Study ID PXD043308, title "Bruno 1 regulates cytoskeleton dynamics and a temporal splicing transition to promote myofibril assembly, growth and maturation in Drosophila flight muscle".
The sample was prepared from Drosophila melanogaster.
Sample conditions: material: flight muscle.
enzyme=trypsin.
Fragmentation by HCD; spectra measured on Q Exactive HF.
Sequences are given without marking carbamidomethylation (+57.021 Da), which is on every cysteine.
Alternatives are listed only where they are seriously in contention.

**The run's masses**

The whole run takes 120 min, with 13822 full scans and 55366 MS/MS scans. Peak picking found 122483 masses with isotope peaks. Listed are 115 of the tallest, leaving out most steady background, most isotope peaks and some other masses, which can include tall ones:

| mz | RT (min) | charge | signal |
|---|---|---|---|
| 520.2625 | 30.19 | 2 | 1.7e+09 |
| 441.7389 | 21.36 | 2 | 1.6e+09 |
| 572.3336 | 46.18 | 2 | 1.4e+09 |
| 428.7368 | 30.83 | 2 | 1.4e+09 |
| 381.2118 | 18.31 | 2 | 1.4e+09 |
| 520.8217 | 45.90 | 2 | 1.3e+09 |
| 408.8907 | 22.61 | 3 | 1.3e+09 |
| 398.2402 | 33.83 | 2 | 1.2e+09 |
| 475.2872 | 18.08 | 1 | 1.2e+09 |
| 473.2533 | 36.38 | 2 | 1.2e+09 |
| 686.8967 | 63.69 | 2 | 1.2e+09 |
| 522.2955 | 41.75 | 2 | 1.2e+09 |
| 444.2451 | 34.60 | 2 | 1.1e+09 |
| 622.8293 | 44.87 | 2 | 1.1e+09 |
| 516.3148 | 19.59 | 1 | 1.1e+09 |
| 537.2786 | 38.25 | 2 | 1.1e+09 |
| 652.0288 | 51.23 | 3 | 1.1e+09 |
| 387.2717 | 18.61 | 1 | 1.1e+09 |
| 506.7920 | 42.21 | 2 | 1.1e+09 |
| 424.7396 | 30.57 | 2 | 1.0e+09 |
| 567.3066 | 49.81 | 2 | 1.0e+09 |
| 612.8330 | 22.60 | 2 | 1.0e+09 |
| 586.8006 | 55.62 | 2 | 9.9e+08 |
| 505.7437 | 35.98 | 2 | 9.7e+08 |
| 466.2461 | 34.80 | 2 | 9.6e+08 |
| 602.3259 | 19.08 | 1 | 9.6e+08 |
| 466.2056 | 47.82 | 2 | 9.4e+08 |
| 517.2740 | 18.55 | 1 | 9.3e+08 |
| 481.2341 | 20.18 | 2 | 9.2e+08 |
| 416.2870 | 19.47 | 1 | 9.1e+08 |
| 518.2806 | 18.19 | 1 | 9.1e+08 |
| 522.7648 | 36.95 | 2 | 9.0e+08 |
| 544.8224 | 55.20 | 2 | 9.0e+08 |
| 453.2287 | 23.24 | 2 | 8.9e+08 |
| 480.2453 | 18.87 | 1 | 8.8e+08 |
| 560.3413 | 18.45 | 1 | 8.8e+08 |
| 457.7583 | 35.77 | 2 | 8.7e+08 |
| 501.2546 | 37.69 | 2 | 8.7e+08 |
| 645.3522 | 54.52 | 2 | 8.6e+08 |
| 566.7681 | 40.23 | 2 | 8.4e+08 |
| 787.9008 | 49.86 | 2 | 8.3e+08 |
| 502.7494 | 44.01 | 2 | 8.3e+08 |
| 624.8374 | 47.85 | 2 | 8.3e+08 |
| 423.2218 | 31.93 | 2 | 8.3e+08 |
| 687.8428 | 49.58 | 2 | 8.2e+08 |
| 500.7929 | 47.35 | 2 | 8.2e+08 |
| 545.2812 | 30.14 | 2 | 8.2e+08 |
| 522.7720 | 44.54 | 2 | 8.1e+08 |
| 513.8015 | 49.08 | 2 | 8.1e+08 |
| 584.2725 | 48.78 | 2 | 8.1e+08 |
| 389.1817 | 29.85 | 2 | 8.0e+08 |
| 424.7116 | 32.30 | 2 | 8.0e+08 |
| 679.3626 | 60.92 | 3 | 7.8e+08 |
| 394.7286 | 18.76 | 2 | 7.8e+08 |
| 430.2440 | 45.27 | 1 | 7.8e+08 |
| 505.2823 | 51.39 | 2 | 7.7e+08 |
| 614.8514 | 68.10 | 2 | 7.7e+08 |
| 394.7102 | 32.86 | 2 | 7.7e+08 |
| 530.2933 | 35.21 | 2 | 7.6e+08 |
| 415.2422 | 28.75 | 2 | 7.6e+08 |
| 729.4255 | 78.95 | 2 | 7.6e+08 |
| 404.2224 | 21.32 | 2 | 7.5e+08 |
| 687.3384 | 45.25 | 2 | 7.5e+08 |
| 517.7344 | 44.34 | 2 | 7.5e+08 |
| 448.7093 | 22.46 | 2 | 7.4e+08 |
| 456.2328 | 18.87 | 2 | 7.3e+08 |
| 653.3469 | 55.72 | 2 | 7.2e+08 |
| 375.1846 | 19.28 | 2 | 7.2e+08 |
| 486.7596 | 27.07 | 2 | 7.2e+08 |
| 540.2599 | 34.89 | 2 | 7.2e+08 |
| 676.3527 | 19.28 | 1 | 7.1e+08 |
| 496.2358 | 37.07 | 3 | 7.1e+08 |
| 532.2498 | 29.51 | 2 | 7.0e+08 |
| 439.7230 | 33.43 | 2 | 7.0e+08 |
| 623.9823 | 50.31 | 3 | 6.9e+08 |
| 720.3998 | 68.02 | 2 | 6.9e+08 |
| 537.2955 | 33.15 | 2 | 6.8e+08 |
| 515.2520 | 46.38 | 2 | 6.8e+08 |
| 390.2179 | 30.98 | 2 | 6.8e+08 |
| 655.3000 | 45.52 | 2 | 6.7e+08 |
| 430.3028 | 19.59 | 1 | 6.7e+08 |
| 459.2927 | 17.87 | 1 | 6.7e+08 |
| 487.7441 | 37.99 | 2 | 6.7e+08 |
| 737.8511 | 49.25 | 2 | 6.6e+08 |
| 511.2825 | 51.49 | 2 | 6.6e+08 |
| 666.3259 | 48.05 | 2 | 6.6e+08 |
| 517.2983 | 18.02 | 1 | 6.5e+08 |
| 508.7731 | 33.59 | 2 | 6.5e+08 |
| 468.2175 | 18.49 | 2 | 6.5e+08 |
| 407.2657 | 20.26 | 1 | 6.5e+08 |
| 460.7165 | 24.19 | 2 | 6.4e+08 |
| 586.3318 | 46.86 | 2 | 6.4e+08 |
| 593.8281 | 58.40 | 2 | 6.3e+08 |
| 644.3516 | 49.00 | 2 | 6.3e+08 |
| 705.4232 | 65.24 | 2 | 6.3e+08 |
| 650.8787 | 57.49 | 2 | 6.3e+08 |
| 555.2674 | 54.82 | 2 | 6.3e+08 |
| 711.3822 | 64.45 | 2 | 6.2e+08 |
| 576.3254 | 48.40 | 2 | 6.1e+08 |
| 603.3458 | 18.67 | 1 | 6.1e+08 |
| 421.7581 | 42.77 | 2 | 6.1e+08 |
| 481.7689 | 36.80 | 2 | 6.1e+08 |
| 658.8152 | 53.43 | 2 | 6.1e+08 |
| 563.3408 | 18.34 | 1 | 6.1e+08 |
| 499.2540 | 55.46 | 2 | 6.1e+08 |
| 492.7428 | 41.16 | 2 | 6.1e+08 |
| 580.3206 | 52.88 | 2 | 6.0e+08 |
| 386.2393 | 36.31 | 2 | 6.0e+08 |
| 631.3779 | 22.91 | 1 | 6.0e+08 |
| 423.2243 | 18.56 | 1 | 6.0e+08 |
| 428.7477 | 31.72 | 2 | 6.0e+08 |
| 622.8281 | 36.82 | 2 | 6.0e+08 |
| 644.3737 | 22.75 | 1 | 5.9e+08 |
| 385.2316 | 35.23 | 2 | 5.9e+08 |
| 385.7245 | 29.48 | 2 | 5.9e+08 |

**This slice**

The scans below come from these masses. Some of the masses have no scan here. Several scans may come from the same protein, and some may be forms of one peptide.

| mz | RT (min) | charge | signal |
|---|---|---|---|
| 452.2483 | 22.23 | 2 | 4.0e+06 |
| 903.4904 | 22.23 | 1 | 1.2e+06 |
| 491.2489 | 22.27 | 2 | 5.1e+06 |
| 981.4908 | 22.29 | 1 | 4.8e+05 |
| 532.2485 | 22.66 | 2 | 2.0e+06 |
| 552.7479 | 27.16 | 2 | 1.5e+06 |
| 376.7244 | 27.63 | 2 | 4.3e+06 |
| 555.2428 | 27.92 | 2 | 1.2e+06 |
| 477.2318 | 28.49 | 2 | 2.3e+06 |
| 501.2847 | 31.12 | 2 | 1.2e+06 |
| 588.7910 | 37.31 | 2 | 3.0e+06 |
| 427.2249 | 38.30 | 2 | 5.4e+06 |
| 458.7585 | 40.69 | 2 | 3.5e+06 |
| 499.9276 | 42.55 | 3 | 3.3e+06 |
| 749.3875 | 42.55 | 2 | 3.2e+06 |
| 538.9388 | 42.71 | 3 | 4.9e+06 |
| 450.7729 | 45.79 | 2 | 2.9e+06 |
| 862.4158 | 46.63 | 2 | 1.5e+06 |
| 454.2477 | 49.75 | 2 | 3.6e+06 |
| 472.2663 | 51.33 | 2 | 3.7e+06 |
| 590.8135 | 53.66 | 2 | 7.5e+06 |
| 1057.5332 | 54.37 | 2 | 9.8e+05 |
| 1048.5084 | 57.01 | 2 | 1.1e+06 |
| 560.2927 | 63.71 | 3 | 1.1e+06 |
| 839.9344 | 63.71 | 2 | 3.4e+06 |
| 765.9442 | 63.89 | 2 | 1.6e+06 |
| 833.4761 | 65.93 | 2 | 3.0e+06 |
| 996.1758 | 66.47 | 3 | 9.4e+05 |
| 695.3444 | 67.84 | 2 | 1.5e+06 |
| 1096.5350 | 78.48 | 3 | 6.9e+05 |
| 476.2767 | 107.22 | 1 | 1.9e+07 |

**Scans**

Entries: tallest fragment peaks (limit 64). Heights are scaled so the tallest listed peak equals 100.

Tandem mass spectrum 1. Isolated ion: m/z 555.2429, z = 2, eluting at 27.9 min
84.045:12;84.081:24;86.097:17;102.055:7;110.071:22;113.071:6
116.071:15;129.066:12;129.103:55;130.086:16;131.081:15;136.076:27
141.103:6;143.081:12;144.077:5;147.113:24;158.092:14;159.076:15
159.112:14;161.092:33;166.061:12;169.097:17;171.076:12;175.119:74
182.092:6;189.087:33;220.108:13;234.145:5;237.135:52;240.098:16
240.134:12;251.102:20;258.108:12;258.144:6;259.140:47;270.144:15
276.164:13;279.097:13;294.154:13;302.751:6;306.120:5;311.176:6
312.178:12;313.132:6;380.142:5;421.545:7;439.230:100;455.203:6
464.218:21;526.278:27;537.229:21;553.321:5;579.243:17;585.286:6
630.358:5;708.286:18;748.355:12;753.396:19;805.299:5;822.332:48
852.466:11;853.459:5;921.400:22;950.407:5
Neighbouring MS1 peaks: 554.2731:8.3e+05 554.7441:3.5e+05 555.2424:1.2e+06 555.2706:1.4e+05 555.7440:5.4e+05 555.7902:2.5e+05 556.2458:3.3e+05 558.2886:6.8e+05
Labelled peaks: 147.113 (y1), 464.218 (y4), 579.243 (y5), 708.286 (y6), 822.332 (y7), 921.400 (y8), 189.087 (b2), 129.103 (y1-H2O), 130.086 (y1-NH3), 258.144 (y2-H2O), 805.299 (y7-NH3), 171.076 (b2-H2O), 270.144 (b3-H2O), 161.092 (a2), 84.045 (imm E-H2O), 84.081 (imm K-NH3), 102.055 (imm E)
Top hit: TSVNEDGMEK 99%

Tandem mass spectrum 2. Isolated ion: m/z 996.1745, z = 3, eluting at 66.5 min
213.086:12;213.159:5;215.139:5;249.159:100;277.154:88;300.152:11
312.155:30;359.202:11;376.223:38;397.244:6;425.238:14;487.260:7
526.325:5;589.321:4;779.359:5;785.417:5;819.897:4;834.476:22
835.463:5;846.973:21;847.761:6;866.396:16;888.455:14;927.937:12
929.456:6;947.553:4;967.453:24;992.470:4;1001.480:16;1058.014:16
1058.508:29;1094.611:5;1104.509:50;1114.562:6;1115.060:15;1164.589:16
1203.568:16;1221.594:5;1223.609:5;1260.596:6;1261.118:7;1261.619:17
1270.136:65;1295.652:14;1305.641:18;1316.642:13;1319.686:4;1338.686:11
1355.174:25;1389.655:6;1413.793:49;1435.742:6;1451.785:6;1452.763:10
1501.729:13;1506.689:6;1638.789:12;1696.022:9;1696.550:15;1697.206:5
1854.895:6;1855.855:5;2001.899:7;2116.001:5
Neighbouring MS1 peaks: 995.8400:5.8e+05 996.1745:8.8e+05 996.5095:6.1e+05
Labelled peaks: 359.202 (y3), 487.260 (y4), 779.359 (y6), 866.396 (y7), 967.453 (y8), 1104.509 (y9), 1203.568 (y10), 1316.642 (y11), 1501.729 (y13), 1638.789 (y14), 819.897 (y14++), 1854.895 (y16), 927.937 (y16++), 1001.480 (y17++), 1058.014 (y18++), 1114.562 (y19++), 1221.594 (y21++), 1270.136 (y22++), 1305.641 (y23++), 1355.174 (y24++), 277.154 (b2), 376.223 (b3), 992.470 (y17-H2O++), 1261.118 (y22-H2O++), 1261.619 (y22-NH3++), 249.159 (a2), 213.086 (internal PD), 213.159 (internal IV), 312.155 (internal PDV), 425.238 (internal PDVI), 1058.508 (y18++ isotope), 1115.060 (y19++ isotope)
Top hit: YIVAPDVILFSEHNALVHTSYEQPSR selected as M+1 99%

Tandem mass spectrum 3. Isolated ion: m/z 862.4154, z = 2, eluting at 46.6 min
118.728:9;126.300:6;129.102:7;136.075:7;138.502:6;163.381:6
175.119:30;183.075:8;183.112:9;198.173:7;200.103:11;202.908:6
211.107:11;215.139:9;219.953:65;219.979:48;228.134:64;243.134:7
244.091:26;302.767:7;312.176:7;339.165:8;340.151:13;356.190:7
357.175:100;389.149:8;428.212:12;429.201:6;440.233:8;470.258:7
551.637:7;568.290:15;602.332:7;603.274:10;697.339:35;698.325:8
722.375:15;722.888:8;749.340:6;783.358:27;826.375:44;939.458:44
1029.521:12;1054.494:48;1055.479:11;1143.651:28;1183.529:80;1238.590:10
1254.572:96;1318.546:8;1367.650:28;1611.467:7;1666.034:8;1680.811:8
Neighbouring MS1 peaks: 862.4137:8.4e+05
Labelled peaks: 175.119 (y1), 312.176 (y2), 440.233 (y3), 568.290 (y4), 697.339 (y5), 826.375 (y6), 939.458 (y7), 1054.494 (y8), 1183.529 (y9), 1254.572 (y10), 1367.650 (y11), 228.134 (b2), 357.175 (b3), 470.258 (b4), 211.107 (b2-NH3), 339.165 (b3-H2O), 340.151 (b3-NH3), 215.139 (internal EL-CO), 243.134 (internal EL), 244.091 (internal NE), 428.212 (internal NELA)
Top hit: LNELAEDIEEQQHR 99%

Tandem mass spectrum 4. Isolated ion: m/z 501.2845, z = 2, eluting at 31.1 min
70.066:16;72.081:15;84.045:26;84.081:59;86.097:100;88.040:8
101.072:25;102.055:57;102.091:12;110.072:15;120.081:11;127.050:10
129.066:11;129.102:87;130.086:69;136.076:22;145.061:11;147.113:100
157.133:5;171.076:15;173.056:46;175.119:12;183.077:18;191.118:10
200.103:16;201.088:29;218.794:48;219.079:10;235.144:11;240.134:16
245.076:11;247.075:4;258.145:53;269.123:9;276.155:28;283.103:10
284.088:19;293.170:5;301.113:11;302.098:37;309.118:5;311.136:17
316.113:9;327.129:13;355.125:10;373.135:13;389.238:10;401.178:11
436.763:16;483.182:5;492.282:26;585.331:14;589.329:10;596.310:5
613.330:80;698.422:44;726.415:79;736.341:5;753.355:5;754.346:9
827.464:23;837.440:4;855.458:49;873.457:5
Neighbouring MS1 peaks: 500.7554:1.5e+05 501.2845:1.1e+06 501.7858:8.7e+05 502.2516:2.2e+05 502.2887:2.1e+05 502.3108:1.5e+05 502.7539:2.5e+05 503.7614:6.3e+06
Labelled peaks: 147.113 (y1), 276.155 (y2), 389.238 (y3), 436.763 (y7++), 401.178 (b3), 613.330 (b5), 726.415 (b6), 855.458 (b7), 129.102 (y1-H2O), 130.086 (y1-NH3), 258.145 (y2-H2O), 269.123 (b2-NH3), 596.310 (b5-NH3), 837.440 (b7-H2O), 102.055 (a1), 585.331 (a5), 698.422 (a6), 827.464 (a7), 492.282 (precursor-H2O++), 72.081 (imm V), 84.045 (imm E-H2O), 84.081 (imm K-NH3), 86.097 (imm L/I), 88.040 (imm D)
Top hit: ERDVLLEK 99%

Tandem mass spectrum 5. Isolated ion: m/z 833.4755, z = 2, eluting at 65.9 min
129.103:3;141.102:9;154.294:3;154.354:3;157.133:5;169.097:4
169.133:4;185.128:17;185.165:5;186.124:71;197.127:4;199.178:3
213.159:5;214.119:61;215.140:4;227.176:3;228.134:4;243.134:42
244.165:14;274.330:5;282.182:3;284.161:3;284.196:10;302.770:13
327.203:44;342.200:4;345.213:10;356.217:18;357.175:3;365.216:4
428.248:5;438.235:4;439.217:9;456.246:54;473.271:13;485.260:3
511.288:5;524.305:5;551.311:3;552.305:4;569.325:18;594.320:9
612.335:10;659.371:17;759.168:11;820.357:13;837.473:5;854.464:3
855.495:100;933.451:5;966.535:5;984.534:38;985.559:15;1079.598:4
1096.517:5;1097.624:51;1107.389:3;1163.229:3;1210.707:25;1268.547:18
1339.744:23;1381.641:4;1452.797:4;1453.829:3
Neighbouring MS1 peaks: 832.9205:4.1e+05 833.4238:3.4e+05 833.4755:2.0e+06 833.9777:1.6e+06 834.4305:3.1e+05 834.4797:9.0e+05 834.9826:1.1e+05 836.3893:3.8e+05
Labelled peaks: 244.165 (y2), 345.213 (y3), 473.271 (y4), 659.371 (y6), 855.495 (y8), 428.248 (y8++), 984.534 (y9), 1097.624 (y10), 1210.707 (y11), 1339.744 (y12), 214.119 (b2), 327.203 (b3), 456.246 (b4), 569.325 (b5), 129.103 (y1-H2O), 837.473 (y8-H2O), 966.535 (y9-H2O), 1079.598 (y10-H2O), 438.235 (b4-H2O), 439.217 (b4-NH3), 551.311 (b5-H2O), 552.305 (b5-NH3), 186.124 (a2), 169.133 (internal PV-CO), 185.165 (internal VL-CO), 197.127 (internal PV), 213.159 (internal VL), 215.140 (internal LE-CO), 227.176 (internal IL), 228.134 (internal VQ), 243.134 (internal LE), 284.161 (internal PVS), 342.200 (internal VLE), 356.217 (internal LEI), 485.260 (internal EILE), 511.288 (internal PVSVQ), 612.335 (internal PVSVQT)
Top hit: NVLEILEPVSVQTPK 99%

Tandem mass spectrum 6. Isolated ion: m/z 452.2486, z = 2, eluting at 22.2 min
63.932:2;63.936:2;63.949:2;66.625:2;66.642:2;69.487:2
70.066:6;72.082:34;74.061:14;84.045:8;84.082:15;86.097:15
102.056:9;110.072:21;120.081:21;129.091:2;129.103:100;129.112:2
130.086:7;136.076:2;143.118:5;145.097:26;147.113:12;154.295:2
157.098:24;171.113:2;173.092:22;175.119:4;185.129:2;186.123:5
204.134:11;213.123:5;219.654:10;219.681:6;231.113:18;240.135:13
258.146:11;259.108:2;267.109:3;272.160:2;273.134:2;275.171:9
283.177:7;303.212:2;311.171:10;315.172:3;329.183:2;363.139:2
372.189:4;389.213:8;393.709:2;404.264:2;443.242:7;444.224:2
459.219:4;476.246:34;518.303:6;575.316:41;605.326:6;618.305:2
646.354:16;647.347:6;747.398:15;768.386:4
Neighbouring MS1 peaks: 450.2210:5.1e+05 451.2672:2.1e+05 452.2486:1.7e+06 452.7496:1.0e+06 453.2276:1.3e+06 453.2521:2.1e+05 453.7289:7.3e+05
Labelled peaks: 147.113 (y1), 204.134 (y2), 275.171 (y3), 389.213 (y4), 476.246 (y5), 575.316 (y6), 646.354 (y7), 747.398 (y8), 157.098 (b2), 258.146 (b3), 329.183 (b4), 130.086 (y1-NH3), 186.123 (y2-H2O), 372.189 (y4-NH3), 459.219 (y5-NH3), 240.135 (b3-H2O), 311.171 (b4-H2O), 129.103 (a2), 443.242 (precursor-H2O++), 143.118 (internal AV-CO), 145.097 (internal TA-CO), 171.113 (internal AV), 173.092 (internal TA), 272.160 (internal VTA), 72.082 (imm V), 74.061 (imm T), 84.082 (imm K-NH3)
Top hit: GVTAVSNAGK 99%

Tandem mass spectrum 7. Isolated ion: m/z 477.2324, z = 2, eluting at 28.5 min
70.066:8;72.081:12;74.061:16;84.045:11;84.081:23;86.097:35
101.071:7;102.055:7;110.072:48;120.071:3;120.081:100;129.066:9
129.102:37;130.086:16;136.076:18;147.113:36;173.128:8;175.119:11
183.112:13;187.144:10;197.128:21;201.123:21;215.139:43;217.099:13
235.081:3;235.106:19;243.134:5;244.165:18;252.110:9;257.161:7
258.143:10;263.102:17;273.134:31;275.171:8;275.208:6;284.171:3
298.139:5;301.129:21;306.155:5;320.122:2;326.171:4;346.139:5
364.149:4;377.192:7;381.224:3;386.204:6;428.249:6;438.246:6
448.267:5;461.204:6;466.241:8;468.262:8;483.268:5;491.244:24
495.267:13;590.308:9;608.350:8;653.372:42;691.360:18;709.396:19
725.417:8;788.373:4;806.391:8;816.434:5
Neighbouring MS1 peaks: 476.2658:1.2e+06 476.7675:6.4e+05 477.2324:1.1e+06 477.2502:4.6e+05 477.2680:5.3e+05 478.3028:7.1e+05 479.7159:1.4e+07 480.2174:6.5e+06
Labelled peaks: 147.113 (y1), 275.171 (y2), 491.244 (y4), 590.308 (y5), 691.360 (y6), 806.391 (y7), 263.102 (b2), 364.149 (b3), 129.102 (y1-H2O), 130.086 (y1-NH3), 257.161 (y2-H2O), 258.143 (y2-NH3), 386.204 (y3-H2O), 788.373 (y7-H2O), 346.139 (b3-H2O), 235.106 (a2), 72.081 (imm V), 74.061 (imm T), 84.045 (imm E-H2O), 84.081 (imm K-NH3), 101.071 (imm Q), 102.055 (imm E), 120.081 (imm F)
Top hit: FDTVSEQK 99%

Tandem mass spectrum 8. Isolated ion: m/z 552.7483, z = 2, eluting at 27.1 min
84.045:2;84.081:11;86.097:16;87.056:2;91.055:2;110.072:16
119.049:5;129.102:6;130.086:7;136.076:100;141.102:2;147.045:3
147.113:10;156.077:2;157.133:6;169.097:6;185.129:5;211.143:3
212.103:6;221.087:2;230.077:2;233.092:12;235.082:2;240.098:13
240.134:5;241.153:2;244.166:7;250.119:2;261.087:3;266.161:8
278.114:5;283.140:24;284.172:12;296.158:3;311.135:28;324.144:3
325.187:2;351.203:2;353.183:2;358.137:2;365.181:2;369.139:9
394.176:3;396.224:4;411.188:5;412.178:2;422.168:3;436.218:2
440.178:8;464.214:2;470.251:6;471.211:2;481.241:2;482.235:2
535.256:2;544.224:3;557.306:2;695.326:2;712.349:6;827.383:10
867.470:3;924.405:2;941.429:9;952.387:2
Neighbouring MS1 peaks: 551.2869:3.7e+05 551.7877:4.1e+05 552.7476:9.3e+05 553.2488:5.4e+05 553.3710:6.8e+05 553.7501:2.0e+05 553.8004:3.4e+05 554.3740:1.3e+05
Labelled peaks: 147.113 (y1), 284.172 (y2), 470.251 (y3), 712.349 (y5), 827.383 (y6), 941.429 (y7), 471.211 (y7++), 278.114 (b2), 129.102 (y1-H2O), 130.086 (y1-NH3), 266.161 (y2-H2O), 695.326 (y5-NH3), 924.405 (y7-NH3), 261.087 (b2-NH3), 250.119 (a2), 230.077 (internal ND), 324.144 (internal WH), 358.137 (internal DNQ), 84.045 (imm Q-NH3), 84.081 (imm K-NH3), 87.056 (imm N), 110.072 (imm H), 136.076 (imm Y)
Top hit: YNDNQWHK 99%

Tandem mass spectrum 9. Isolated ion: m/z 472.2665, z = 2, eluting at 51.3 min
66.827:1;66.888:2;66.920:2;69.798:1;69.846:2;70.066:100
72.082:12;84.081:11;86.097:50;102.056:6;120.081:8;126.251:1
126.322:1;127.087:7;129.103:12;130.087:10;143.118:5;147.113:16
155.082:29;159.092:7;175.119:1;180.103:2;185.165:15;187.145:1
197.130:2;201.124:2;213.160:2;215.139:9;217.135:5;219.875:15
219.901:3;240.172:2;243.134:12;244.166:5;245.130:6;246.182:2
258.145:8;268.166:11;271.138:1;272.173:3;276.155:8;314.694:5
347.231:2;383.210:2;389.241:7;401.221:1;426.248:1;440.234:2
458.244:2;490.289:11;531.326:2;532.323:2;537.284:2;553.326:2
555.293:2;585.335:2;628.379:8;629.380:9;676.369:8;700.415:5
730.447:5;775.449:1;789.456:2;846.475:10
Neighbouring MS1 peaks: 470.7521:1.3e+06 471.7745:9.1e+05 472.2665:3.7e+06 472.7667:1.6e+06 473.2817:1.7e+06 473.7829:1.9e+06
Labelled peaks: 147.113 (y1), 276.155 (y2), 389.241 (y3), 490.289 (y4), 676.369 (y5), 789.456 (y6), 846.475 (y7), 155.082 (b2), 268.166 (b3), 555.293 (b5), 129.103 (y1-H2O), 130.087 (y1-NH3), 258.145 (y2-H2O), 537.284 (b5-H2O), 127.087 (a2), 240.172 (a3), 187.145 (internal TL-CO), 197.130 (internal TL-H2O), 215.139 (internal TL), 243.134 (internal LE), 383.210 (internal LWT-H2O), 401.221 (internal LWT), 458.244 (internal GLWT), 70.066 (imm P), 84.081 (imm K-NH3), 86.097 (imm L/I), 102.056 (imm E), 159.092 (imm W)
Top hit: PGLWTLEK 99%

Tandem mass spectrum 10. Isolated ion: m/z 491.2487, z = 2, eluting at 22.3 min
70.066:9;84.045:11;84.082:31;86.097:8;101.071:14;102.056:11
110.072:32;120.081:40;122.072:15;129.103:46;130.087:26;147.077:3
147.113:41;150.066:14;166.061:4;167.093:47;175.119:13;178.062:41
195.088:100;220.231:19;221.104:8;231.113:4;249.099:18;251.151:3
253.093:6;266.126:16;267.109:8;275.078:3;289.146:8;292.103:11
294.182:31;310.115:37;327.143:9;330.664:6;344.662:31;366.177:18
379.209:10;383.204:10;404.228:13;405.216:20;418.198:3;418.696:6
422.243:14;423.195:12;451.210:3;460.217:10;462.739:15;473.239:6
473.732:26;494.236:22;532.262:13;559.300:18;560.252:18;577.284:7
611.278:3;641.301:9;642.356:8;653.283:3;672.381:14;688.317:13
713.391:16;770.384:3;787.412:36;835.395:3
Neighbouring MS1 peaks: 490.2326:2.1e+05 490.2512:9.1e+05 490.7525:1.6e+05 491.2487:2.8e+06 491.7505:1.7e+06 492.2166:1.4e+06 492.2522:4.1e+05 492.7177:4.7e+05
Labelled peaks: 147.113 (y1), 294.182 (y2), 422.243 (y3), 559.300 (y4), 672.381 (y5), 787.412 (y6), 462.739 (y7++), 195.088 (b2), 310.115 (b3), 423.195 (b4), 688.317 (b6), 344.662 (b6++), 418.198 (b7++), 129.103 (y1-H2O), 130.087 (y1-NH3), 404.228 (y3-H2O), 405.216 (y3-NH3), 770.384 (y6-NH3), 292.103 (b3-H2O), 167.093 (a2), 251.151 (internal LH), 253.093 (internal HD), 266.126 (internal HQ), 366.177 (internal HDL), 379.209 (internal LHQ), 494.236 (internal DLHQ), 84.045 (imm Q-NH3), 84.082 (imm K-NH3), 86.097 (imm L/I), 101.071 (imm Q), 110.072 (imm H), 120.081 (imm F)
Top hit: GHDLHQFK 99%

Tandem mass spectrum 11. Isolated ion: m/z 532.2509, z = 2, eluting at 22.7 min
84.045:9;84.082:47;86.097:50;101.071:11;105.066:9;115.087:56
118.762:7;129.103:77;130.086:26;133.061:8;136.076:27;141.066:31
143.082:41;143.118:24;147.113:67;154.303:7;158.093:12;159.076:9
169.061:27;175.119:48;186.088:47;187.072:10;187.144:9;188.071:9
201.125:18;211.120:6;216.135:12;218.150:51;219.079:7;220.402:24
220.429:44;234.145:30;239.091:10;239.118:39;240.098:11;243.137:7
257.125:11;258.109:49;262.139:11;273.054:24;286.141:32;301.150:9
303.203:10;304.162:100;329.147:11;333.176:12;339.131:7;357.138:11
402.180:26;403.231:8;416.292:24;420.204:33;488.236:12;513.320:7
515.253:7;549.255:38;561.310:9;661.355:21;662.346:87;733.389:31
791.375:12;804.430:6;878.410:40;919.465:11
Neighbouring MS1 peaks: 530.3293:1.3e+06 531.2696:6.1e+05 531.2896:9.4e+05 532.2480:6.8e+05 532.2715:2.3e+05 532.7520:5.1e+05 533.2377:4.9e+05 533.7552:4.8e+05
Labelled peaks: 147.113 (y1), 218.150 (y2), 333.176 (y3), 420.204 (y4), 549.255 (y5), 662.346 (y6), 791.375 (y7), 878.410 (y8), 186.088 (b2), 515.253 (b5), 129.103 (y1-H2O), 130.086 (y1-NH3), 201.125 (y2-NH3), 169.061 (b2-NH3), 158.093 (a2), 84.045 (imm E-H2O), 84.082 (imm K-NH3), 86.097 (imm L/I)
Top hit: ANSELESDAK 99%

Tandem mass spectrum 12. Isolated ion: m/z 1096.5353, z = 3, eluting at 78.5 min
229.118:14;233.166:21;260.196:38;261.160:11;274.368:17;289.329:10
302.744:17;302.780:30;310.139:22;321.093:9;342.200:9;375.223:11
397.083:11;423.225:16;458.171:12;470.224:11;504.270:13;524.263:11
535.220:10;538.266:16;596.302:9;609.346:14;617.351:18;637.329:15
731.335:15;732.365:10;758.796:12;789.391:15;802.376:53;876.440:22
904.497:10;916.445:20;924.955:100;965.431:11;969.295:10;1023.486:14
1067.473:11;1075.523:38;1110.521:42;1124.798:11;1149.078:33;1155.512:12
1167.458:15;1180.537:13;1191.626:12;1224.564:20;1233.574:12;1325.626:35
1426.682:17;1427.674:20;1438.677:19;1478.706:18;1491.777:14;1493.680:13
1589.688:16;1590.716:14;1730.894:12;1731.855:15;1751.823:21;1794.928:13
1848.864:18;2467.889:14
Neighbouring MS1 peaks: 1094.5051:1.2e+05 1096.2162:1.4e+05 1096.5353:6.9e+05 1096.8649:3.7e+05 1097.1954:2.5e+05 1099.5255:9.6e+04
Labelled peaks: 260.196 (y2), 375.223 (y3), 504.270 (y4), 617.351 (y5), 732.365 (y6), 789.391 (y7), 876.440 (y8), 1023.486 (y9), 1110.521 (y10), 1224.564 (y11), 1325.626 (y12), 1426.682 (y13), 1751.823 (y16), 1848.864 (y17), 924.955 (y17++), 261.160 (b2), 637.329 (b6), 904.497 (b9), 1438.677 (b14), 916.445 (y17-NH3++), 233.166 (a2), 229.118 (internal DL), 310.139 (internal PPD), 423.225 (internal PPDL), 470.224 (internal PGISD), 1427.674 (y13 isotope)
Top hit: LFVGGYPGISDFNAPPDLTTNSFSGDIEDLK selected as M+1 98%

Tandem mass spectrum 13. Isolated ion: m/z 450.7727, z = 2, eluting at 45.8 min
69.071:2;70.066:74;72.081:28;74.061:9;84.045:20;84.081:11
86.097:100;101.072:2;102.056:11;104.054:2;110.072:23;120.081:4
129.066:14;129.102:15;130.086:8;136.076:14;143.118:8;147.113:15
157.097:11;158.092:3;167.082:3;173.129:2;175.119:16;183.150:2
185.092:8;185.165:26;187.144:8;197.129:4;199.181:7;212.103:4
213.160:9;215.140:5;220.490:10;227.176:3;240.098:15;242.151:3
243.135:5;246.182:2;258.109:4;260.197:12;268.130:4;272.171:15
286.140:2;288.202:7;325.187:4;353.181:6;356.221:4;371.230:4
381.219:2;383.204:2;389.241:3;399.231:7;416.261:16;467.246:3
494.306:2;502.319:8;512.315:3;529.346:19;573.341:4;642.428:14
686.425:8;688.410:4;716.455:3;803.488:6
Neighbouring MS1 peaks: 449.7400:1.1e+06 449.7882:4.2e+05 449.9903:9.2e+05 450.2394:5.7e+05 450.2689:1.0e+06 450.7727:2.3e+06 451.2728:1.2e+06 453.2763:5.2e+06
Labelled peaks: 147.113 (y1), 260.197 (y2), 389.241 (y3), 502.319 (y4), 716.455 (y6), 803.488 (y7), 185.092 (b2), 286.140 (b3), 512.315 (b5), 129.102 (y1-H2O), 130.086 (y1-NH3), 371.230 (y3-H2O), 167.082 (b2-H2O), 268.130 (b3-H2O), 381.219 (b4-H2O), 157.097 (a2), 187.144 (internal TI-CO), 197.129 (internal TI-H2O), 199.181 (internal IL-CO), 215.140 (internal TI), 227.176 (internal IL), 243.135 (internal LE), 356.221 (internal ILE), 70.066 (imm P), 74.061 (imm T), 84.045 (imm E-H2O), 84.081 (imm K-NH3), 86.097 (imm L/I), 102.056 (imm E)
Top hit: PSTILELK 99%

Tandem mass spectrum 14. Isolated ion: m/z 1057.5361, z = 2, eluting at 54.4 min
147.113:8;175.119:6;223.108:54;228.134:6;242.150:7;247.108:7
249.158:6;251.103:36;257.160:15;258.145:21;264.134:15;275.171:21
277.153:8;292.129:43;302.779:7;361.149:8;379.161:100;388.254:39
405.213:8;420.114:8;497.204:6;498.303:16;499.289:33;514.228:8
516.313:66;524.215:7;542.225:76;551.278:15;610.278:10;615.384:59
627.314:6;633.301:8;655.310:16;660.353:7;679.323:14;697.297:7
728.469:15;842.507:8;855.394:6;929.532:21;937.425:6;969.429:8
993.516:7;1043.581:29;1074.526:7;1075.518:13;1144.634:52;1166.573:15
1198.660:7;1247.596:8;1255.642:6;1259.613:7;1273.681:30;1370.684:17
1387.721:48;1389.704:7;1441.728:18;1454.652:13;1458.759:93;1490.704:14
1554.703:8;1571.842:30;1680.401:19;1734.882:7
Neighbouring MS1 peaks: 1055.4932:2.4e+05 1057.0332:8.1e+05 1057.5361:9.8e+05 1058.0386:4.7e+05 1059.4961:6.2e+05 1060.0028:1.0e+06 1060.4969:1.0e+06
Labelled peaks: 147.113 (y1), 275.171 (y2), 388.254 (y3), 516.313 (y4), 615.384 (y5), 728.469 (y6), 842.507 (y7), 929.532 (y8), 1043.581 (y9), 1144.634 (y10), 1273.681 (y11), 1387.721 (y12), 1458.759 (y13), 1571.842 (y14), 1734.882 (y15), 251.103 (b2), 379.161 (b3), 542.225 (b4), 655.310 (b5), 969.429 (b8), 257.160 (y2-H2O), 258.145 (y2-NH3), 498.303 (y4-H2O), 499.289 (y4-NH3), 1370.684 (y12-NH3), 1441.728 (y13-NH3), 361.149 (b3-H2O), 524.215 (b4-H2O), 223.108 (a2), 514.228 (a4), 627.314 (a5), 228.134 (internal NI), 242.150 (internal QL), 249.158 (internal YI-CO), 264.134 (internal YQ-CO), 277.153 (internal YI), 292.129 (internal YQ), 405.213 (internal QYI)
Top hit: SYQYIANETNSNIVQLQK selected as M+1 99%

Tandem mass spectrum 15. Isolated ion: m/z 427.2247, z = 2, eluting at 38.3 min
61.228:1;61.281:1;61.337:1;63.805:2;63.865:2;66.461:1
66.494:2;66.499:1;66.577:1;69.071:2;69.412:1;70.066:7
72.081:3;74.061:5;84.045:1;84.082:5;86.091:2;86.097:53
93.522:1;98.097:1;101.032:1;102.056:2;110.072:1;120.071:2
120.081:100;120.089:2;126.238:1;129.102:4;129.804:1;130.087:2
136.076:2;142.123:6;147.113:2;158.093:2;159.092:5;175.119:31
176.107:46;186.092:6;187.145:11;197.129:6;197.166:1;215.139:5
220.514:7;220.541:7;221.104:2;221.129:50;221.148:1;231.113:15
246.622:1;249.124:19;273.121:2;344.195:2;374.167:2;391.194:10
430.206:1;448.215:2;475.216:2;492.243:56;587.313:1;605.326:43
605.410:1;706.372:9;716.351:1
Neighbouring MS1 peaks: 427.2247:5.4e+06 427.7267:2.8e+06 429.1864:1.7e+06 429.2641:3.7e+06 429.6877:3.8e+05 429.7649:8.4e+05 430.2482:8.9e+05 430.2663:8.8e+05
Labelled peaks: 175.119 (y1), 391.194 (y3), 492.243 (y4), 246.622 (y4++), 605.326 (y5), 706.372 (y6), 249.124 (b2), 158.093 (y1-NH3), 273.121 (y2-NH3), 374.167 (y3-NH3), 475.216 (y4-NH3), 587.313 (y5-H2O), 231.113 (b2-H2O), 344.195 (b3-H2O), 221.129 (a2), 187.145 (internal TI-CO), 197.129 (internal TI-H2O), 215.139 (internal TI), 74.061 (imm T), 86.097 (imm L/I), 120.081 (imm F)
Top hit: FTITTDR 99%

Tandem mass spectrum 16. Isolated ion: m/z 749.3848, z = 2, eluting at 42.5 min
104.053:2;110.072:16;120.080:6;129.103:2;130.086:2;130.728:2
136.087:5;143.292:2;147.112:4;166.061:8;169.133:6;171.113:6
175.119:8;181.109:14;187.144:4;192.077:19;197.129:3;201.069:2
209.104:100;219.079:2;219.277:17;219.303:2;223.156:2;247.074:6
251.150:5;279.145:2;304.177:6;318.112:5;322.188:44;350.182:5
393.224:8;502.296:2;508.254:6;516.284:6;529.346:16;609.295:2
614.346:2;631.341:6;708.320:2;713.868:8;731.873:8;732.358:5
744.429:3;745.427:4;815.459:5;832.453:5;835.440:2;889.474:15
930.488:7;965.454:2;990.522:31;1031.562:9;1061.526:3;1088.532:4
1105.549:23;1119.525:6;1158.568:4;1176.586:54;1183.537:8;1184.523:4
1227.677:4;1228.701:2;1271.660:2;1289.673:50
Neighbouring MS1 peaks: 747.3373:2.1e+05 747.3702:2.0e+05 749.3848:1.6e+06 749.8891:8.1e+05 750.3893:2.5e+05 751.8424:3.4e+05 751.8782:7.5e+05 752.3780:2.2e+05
Labelled peaks: 175.119 (y1), 529.346 (y4), 745.427 (y6), 832.453 (y7), 889.474 (y8), 990.522 (y9), 1105.549 (y10), 1176.586 (y11), 1289.673 (y12), 713.868 (y13++), 209.104 (b2), 322.188 (b3), 393.224 (b4), 508.254 (b5), 609.295 (b6), 1088.532 (y10-NH3), 1158.568 (y11-H2O), 1271.660 (y12-H2O), 304.177 (b3-H2O), 181.109 (a2), 223.156 (internal HL-CO), 251.150 (internal HL), 110.072 (imm H)
Top hit: AHLADTGSTDLLQR 99%

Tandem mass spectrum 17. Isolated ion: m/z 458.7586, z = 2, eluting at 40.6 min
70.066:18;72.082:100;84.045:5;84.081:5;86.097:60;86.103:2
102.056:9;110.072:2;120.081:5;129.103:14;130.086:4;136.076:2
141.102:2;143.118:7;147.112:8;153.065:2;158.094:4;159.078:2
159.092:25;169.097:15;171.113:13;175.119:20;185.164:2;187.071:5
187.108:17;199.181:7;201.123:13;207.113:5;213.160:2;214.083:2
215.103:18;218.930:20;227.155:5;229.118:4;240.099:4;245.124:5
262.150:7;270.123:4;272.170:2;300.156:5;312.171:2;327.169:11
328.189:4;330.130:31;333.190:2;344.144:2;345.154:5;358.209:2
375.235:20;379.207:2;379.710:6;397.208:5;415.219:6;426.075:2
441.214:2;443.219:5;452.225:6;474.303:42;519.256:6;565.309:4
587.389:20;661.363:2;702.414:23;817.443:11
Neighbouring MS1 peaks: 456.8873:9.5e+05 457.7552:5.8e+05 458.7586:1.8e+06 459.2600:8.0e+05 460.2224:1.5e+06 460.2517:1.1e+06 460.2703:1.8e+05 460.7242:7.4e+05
Labelled peaks: 175.119 (y1), 262.150 (y2), 375.235 (y3), 474.303 (y4), 587.389 (y5), 702.414 (y6), 817.443 (y7), 215.103 (b2), 330.130 (b3), 158.094 (y1-NH3), 245.124 (y2-NH3), 358.209 (y3-NH3), 187.108 (a2), 185.164 (internal IV-CO), 201.123 (internal IS), 213.160 (internal IV), 229.118 (internal DI), 328.189 (internal DIV), 344.144 (internal DDI), 72.082 (imm V), 86.097 (imm L/I)
Top hit: VDDIVISR 99%

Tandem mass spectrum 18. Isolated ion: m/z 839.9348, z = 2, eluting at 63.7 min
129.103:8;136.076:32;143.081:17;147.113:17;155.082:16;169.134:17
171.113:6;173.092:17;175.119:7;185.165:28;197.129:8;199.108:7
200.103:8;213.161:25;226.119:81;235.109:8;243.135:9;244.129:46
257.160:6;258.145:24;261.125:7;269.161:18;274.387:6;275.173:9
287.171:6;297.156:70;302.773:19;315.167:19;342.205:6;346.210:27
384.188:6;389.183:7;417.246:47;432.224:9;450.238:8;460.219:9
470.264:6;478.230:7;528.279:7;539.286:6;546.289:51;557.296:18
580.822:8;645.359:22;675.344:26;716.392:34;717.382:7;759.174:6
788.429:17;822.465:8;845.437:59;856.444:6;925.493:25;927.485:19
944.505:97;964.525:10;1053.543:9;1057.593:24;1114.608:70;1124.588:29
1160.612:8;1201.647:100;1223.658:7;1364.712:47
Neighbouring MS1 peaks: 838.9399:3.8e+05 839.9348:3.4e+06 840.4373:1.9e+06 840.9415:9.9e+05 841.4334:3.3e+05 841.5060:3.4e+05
Labelled peaks: 147.113 (y1), 275.173 (y2), 346.210 (y3), 417.246 (y4), 546.289 (y5), 645.359 (y6), 716.392 (y7), 845.437 (y8), 944.505 (y9), 1057.593 (y10), 1114.608 (y11), 1201.647 (y12), 1364.712 (y13), 143.081 (b2), 244.129 (b3), 315.167 (b4), 478.230 (b5), 129.103 (y1-H2O), 257.160 (y2-H2O), 258.145 (y2-NH3), 528.279 (y5-H2O), 927.485 (y9-NH3), 226.119 (b3-H2O), 297.156 (b4-H2O), 460.219 (b5-H2O), 287.171 (a4), 450.238 (a5), 155.082 (internal AT-H2O), 171.113 (internal GI), 173.092 (internal AT), 185.165 (internal IV-CO), 200.103 (internal AQ), 213.161 (internal IV), 235.109 (internal AY), 342.205 (internal IVE), 136.076 (imm Y)
Top hit: AATAYSGIVEAVEAAQK 99%

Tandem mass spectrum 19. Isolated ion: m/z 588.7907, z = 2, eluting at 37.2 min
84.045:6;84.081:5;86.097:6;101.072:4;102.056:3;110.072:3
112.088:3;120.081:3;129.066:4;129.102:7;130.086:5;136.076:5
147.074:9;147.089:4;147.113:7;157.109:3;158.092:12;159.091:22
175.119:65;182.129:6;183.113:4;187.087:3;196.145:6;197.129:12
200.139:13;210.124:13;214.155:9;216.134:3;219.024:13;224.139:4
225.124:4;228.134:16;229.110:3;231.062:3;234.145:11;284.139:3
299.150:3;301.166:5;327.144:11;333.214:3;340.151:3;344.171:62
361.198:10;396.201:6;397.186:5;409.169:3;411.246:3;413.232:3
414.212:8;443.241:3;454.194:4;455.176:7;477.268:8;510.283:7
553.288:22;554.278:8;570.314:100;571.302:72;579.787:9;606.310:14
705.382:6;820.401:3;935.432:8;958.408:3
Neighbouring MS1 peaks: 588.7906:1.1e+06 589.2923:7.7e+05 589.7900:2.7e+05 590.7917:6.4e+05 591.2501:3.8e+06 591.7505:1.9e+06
Labelled peaks: 147.113 (y1), 234.145 (y2), 333.214 (y3), 477.268 (y5), 606.310 (y6), 705.382 (y7), 820.401 (y8), 935.432 (y9), 129.102 (y1-H2O), 130.086 (y1-NH3), 216.134 (y2-H2O), 224.139 (b2-H2O), 225.124 (b2-NH3), 340.151 (b3-NH3), 454.194 (b4-H2O), 455.176 (b4-NH3), 101.072 (a1), 214.155 (a2), 579.787 (precursor-H2O++), 84.045 (imm E-H2O), 84.081 (imm K-NH3), 86.097 (imm L/I), 102.056 (imm E)
Top hit: QLDDVEGSVSK 99%

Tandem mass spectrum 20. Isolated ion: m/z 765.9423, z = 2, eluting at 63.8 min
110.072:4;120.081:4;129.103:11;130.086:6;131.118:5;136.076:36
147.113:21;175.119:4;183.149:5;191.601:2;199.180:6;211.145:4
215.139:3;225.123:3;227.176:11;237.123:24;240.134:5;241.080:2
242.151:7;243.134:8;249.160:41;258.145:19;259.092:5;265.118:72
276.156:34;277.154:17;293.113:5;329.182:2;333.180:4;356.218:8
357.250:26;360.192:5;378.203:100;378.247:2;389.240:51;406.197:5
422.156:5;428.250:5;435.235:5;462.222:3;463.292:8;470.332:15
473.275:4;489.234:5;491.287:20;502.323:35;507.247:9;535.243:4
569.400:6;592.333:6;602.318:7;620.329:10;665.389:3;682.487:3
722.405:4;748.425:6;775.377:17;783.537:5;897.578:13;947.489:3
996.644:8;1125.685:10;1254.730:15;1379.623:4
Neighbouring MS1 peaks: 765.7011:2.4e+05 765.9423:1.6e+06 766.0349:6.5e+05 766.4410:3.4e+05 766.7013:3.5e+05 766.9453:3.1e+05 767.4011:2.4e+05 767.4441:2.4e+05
Labelled peaks: 147.113 (y1), 357.250 (y3), 470.332 (y4), 569.400 (y5), 682.487 (y6), 783.537 (y7), 897.578 (y8), 996.644 (y9), 1125.685 (y10), 1254.730 (y11), 277.154 (b2), 406.197 (b3), 535.243 (b4), 129.103 (y1-H2O), 130.086 (y1-NH3), 249.160 (a2), 378.203 (a3), 507.247 (a4), 183.149 (internal LP-CO), 211.145 (internal LP), 215.139 (internal TL), 241.080 (internal EE-H2O), 259.092 (internal EE), 265.118 (internal YE-CO), 293.113 (internal YE), 329.182 (internal NTL), 422.156 (internal YEE), 428.250 (internal VNTL), 136.076 (imm Y)
Top hit: LYEEVNTLVLPIK 99%

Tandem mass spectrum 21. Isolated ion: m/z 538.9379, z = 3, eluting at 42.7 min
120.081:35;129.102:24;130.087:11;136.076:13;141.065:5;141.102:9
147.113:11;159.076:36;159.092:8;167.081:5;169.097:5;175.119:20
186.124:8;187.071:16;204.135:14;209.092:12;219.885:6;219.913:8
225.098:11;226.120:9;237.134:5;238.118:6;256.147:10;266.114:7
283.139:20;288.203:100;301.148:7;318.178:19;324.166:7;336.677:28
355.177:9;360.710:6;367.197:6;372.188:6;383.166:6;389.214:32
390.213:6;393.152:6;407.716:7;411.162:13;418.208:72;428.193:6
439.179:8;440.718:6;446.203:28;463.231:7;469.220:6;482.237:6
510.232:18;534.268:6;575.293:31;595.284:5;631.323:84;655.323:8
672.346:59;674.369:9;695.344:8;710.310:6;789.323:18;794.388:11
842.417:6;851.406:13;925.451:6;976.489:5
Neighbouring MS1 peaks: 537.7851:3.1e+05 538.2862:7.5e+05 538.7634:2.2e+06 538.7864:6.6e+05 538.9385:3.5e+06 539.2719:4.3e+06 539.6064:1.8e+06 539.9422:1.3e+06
Labelled peaks: nothing assigned
Top hit: no confident match

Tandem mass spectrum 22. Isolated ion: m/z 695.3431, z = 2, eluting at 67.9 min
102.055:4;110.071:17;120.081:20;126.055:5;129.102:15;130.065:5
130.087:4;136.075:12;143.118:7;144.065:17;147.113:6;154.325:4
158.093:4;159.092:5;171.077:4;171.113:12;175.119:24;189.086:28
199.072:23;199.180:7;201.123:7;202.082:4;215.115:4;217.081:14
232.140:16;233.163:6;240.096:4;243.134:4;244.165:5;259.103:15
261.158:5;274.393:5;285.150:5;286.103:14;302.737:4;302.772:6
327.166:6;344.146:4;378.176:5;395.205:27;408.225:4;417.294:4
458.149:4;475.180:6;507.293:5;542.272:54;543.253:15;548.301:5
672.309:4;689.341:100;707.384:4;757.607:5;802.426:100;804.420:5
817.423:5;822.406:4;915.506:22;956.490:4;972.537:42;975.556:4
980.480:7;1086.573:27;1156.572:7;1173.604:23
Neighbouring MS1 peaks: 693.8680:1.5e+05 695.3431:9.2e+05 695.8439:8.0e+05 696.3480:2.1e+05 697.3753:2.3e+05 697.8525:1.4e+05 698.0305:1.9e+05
Labelled peaks: 175.119 (y1), 232.140 (y2), 395.205 (y3), 542.272 (y4), 689.341 (y5), 802.426 (y6), 915.506 (y7), 972.537 (y8), 1086.573 (y9), 1173.604 (y10), 217.081 (b2), 475.180 (b5), 158.093 (y1-NH3), 215.115 (y2-NH3), 378.176 (y3-NH3), 672.309 (y5-NH3), 1156.572 (y10-NH3), 199.072 (b2-H2O), 286.103 (b3-H2O), 458.149 (b5-NH3), 189.086 (a2), 143.118 (internal GL-CO), 171.113 (internal GL), 202.082 (internal SN), 233.163 (internal LF-CO), 259.103 (internal SNG), 261.158 (internal LF), 408.225 (internal LFF), 120.081 (imm F), 136.075 (imm Y)
Top hit: DTSNGLLFFYGR 99%

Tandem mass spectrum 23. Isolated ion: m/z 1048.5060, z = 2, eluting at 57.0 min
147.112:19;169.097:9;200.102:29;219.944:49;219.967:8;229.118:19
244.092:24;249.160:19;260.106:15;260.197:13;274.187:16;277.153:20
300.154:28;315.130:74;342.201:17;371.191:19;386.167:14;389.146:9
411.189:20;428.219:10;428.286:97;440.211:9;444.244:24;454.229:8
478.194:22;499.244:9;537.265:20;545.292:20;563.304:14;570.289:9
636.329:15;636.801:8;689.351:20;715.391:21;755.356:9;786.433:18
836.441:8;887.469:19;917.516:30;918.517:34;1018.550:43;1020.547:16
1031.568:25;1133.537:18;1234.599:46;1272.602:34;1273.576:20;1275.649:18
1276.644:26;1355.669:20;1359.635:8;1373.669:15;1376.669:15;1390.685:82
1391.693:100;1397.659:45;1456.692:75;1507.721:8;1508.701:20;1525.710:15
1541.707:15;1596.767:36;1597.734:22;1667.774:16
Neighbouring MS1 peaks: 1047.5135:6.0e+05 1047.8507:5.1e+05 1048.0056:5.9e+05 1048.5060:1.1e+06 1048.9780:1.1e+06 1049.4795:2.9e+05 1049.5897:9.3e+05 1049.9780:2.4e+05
Labelled peaks: 147.112 (y1), 260.197 (y2), 428.286 (y4), 715.391 (y7), 786.433 (y8), 887.469 (y9), 1133.537 (y11), 1234.599 (y12), 1397.659 (y13), 1525.710 (y14), 1596.767 (y15), 1667.774 (y16), 200.102 (b2), 315.130 (b3), 428.219 (b4), 499.244 (b5), 570.289 (b6), 1507.721 (y14-H2O), 1508.701 (y14-NH3), 411.189 (b4-NH3), 300.154 (internal DLA), 371.191 (internal DLAA)
Top hit: AQDLAAQYTDMTASAEPAIK selected as M+1 99%

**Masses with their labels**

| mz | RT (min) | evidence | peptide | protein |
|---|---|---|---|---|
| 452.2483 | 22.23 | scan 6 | GVTAVSNAGK | mRpS5 |
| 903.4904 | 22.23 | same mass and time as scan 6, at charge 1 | GVTAVSNAGK | mRpS5 |
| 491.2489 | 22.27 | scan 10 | GHDLHQFK | mRpS5 |
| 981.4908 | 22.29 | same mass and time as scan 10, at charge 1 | GHDLHQFK | mRpS5 |
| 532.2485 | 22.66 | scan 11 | ANSELESDAK | LanA |
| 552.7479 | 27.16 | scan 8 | YNDNQWHK | LanA |
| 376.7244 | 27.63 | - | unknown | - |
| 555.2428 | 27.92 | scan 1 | TSVNEDGMEK | LanA |
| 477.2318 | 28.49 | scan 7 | FDTVSEQK | LanA |
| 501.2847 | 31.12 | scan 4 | ERDVLLEK | LanA |
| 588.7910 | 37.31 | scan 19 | QLDDVEGSVSK | LanA |
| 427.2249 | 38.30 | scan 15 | FTITTDR | LanA |
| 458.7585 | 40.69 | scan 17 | VDDIVISR | LanA |
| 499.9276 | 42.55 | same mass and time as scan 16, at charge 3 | AHLADTGSTDLLQR | LanA |
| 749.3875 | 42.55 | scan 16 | AHLADTGSTDLLQR | LanA |
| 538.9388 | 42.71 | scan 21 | unknown | - |
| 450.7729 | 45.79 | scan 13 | PSTILELK | LanA |
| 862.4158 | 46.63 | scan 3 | LNELAEDIEEQQHR | LanA |
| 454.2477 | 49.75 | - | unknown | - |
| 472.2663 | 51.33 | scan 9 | PGLWTLEK | LanA |
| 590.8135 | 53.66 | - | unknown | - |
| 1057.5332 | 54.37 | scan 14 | SYQYIANETNSNIVQLQK selected as M+1 | mRpS5 |
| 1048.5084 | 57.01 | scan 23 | AQDLAAQYTDMTASAEPAIK selected as M+1 | LanA |
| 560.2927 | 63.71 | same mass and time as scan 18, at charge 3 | AATAYSGIVEAVEAAQK | LanA |
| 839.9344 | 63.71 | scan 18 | AATAYSGIVEAVEAAQK | LanA |
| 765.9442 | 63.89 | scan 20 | LYEEVNTLVLPIK | LanA |
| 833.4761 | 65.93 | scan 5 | NVLEILEPVSVQTPK | LanA |
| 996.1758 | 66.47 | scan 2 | YIVAPDVILFSEHNALVHTSYEQPSR selected as M+1 | LanA |
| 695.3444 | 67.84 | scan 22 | DTSNGLLFFYGR | LanA |
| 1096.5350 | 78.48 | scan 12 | LFVGGYPGISDFNAPPDLTTNSFSGDIEDLK selected as M+1 | LanA |
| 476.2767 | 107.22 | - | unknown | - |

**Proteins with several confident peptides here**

- Scans 1, 2, 3, 4, 5, 7, 8, 9, 11, 12, 13, 15, 16, 17, 18, 19, 20, 22 and 23: 19 peptides of Laminin subunit alpha (LanA, Q00174). These scans cover residues 140-147, 1108-1117, 1299-1305, 1672-1697, 2180-2189, 2286-2298, 2351-2358, 2435-2471, 2494-2507, 2579-2593, 2618-2642, 2679-2686, 2812-2842, 2865-2872, 2910-2921, 2955-2962 and 2976-2983 of its 3712 residues.
- Scans 6, 10 and 14: 3 peptides of Small ribosomal subunit protein uS5m (mRpS5, Q8SYP9). These scans cover residues 56-65, 311-328 and 380-387 of its 407 residues.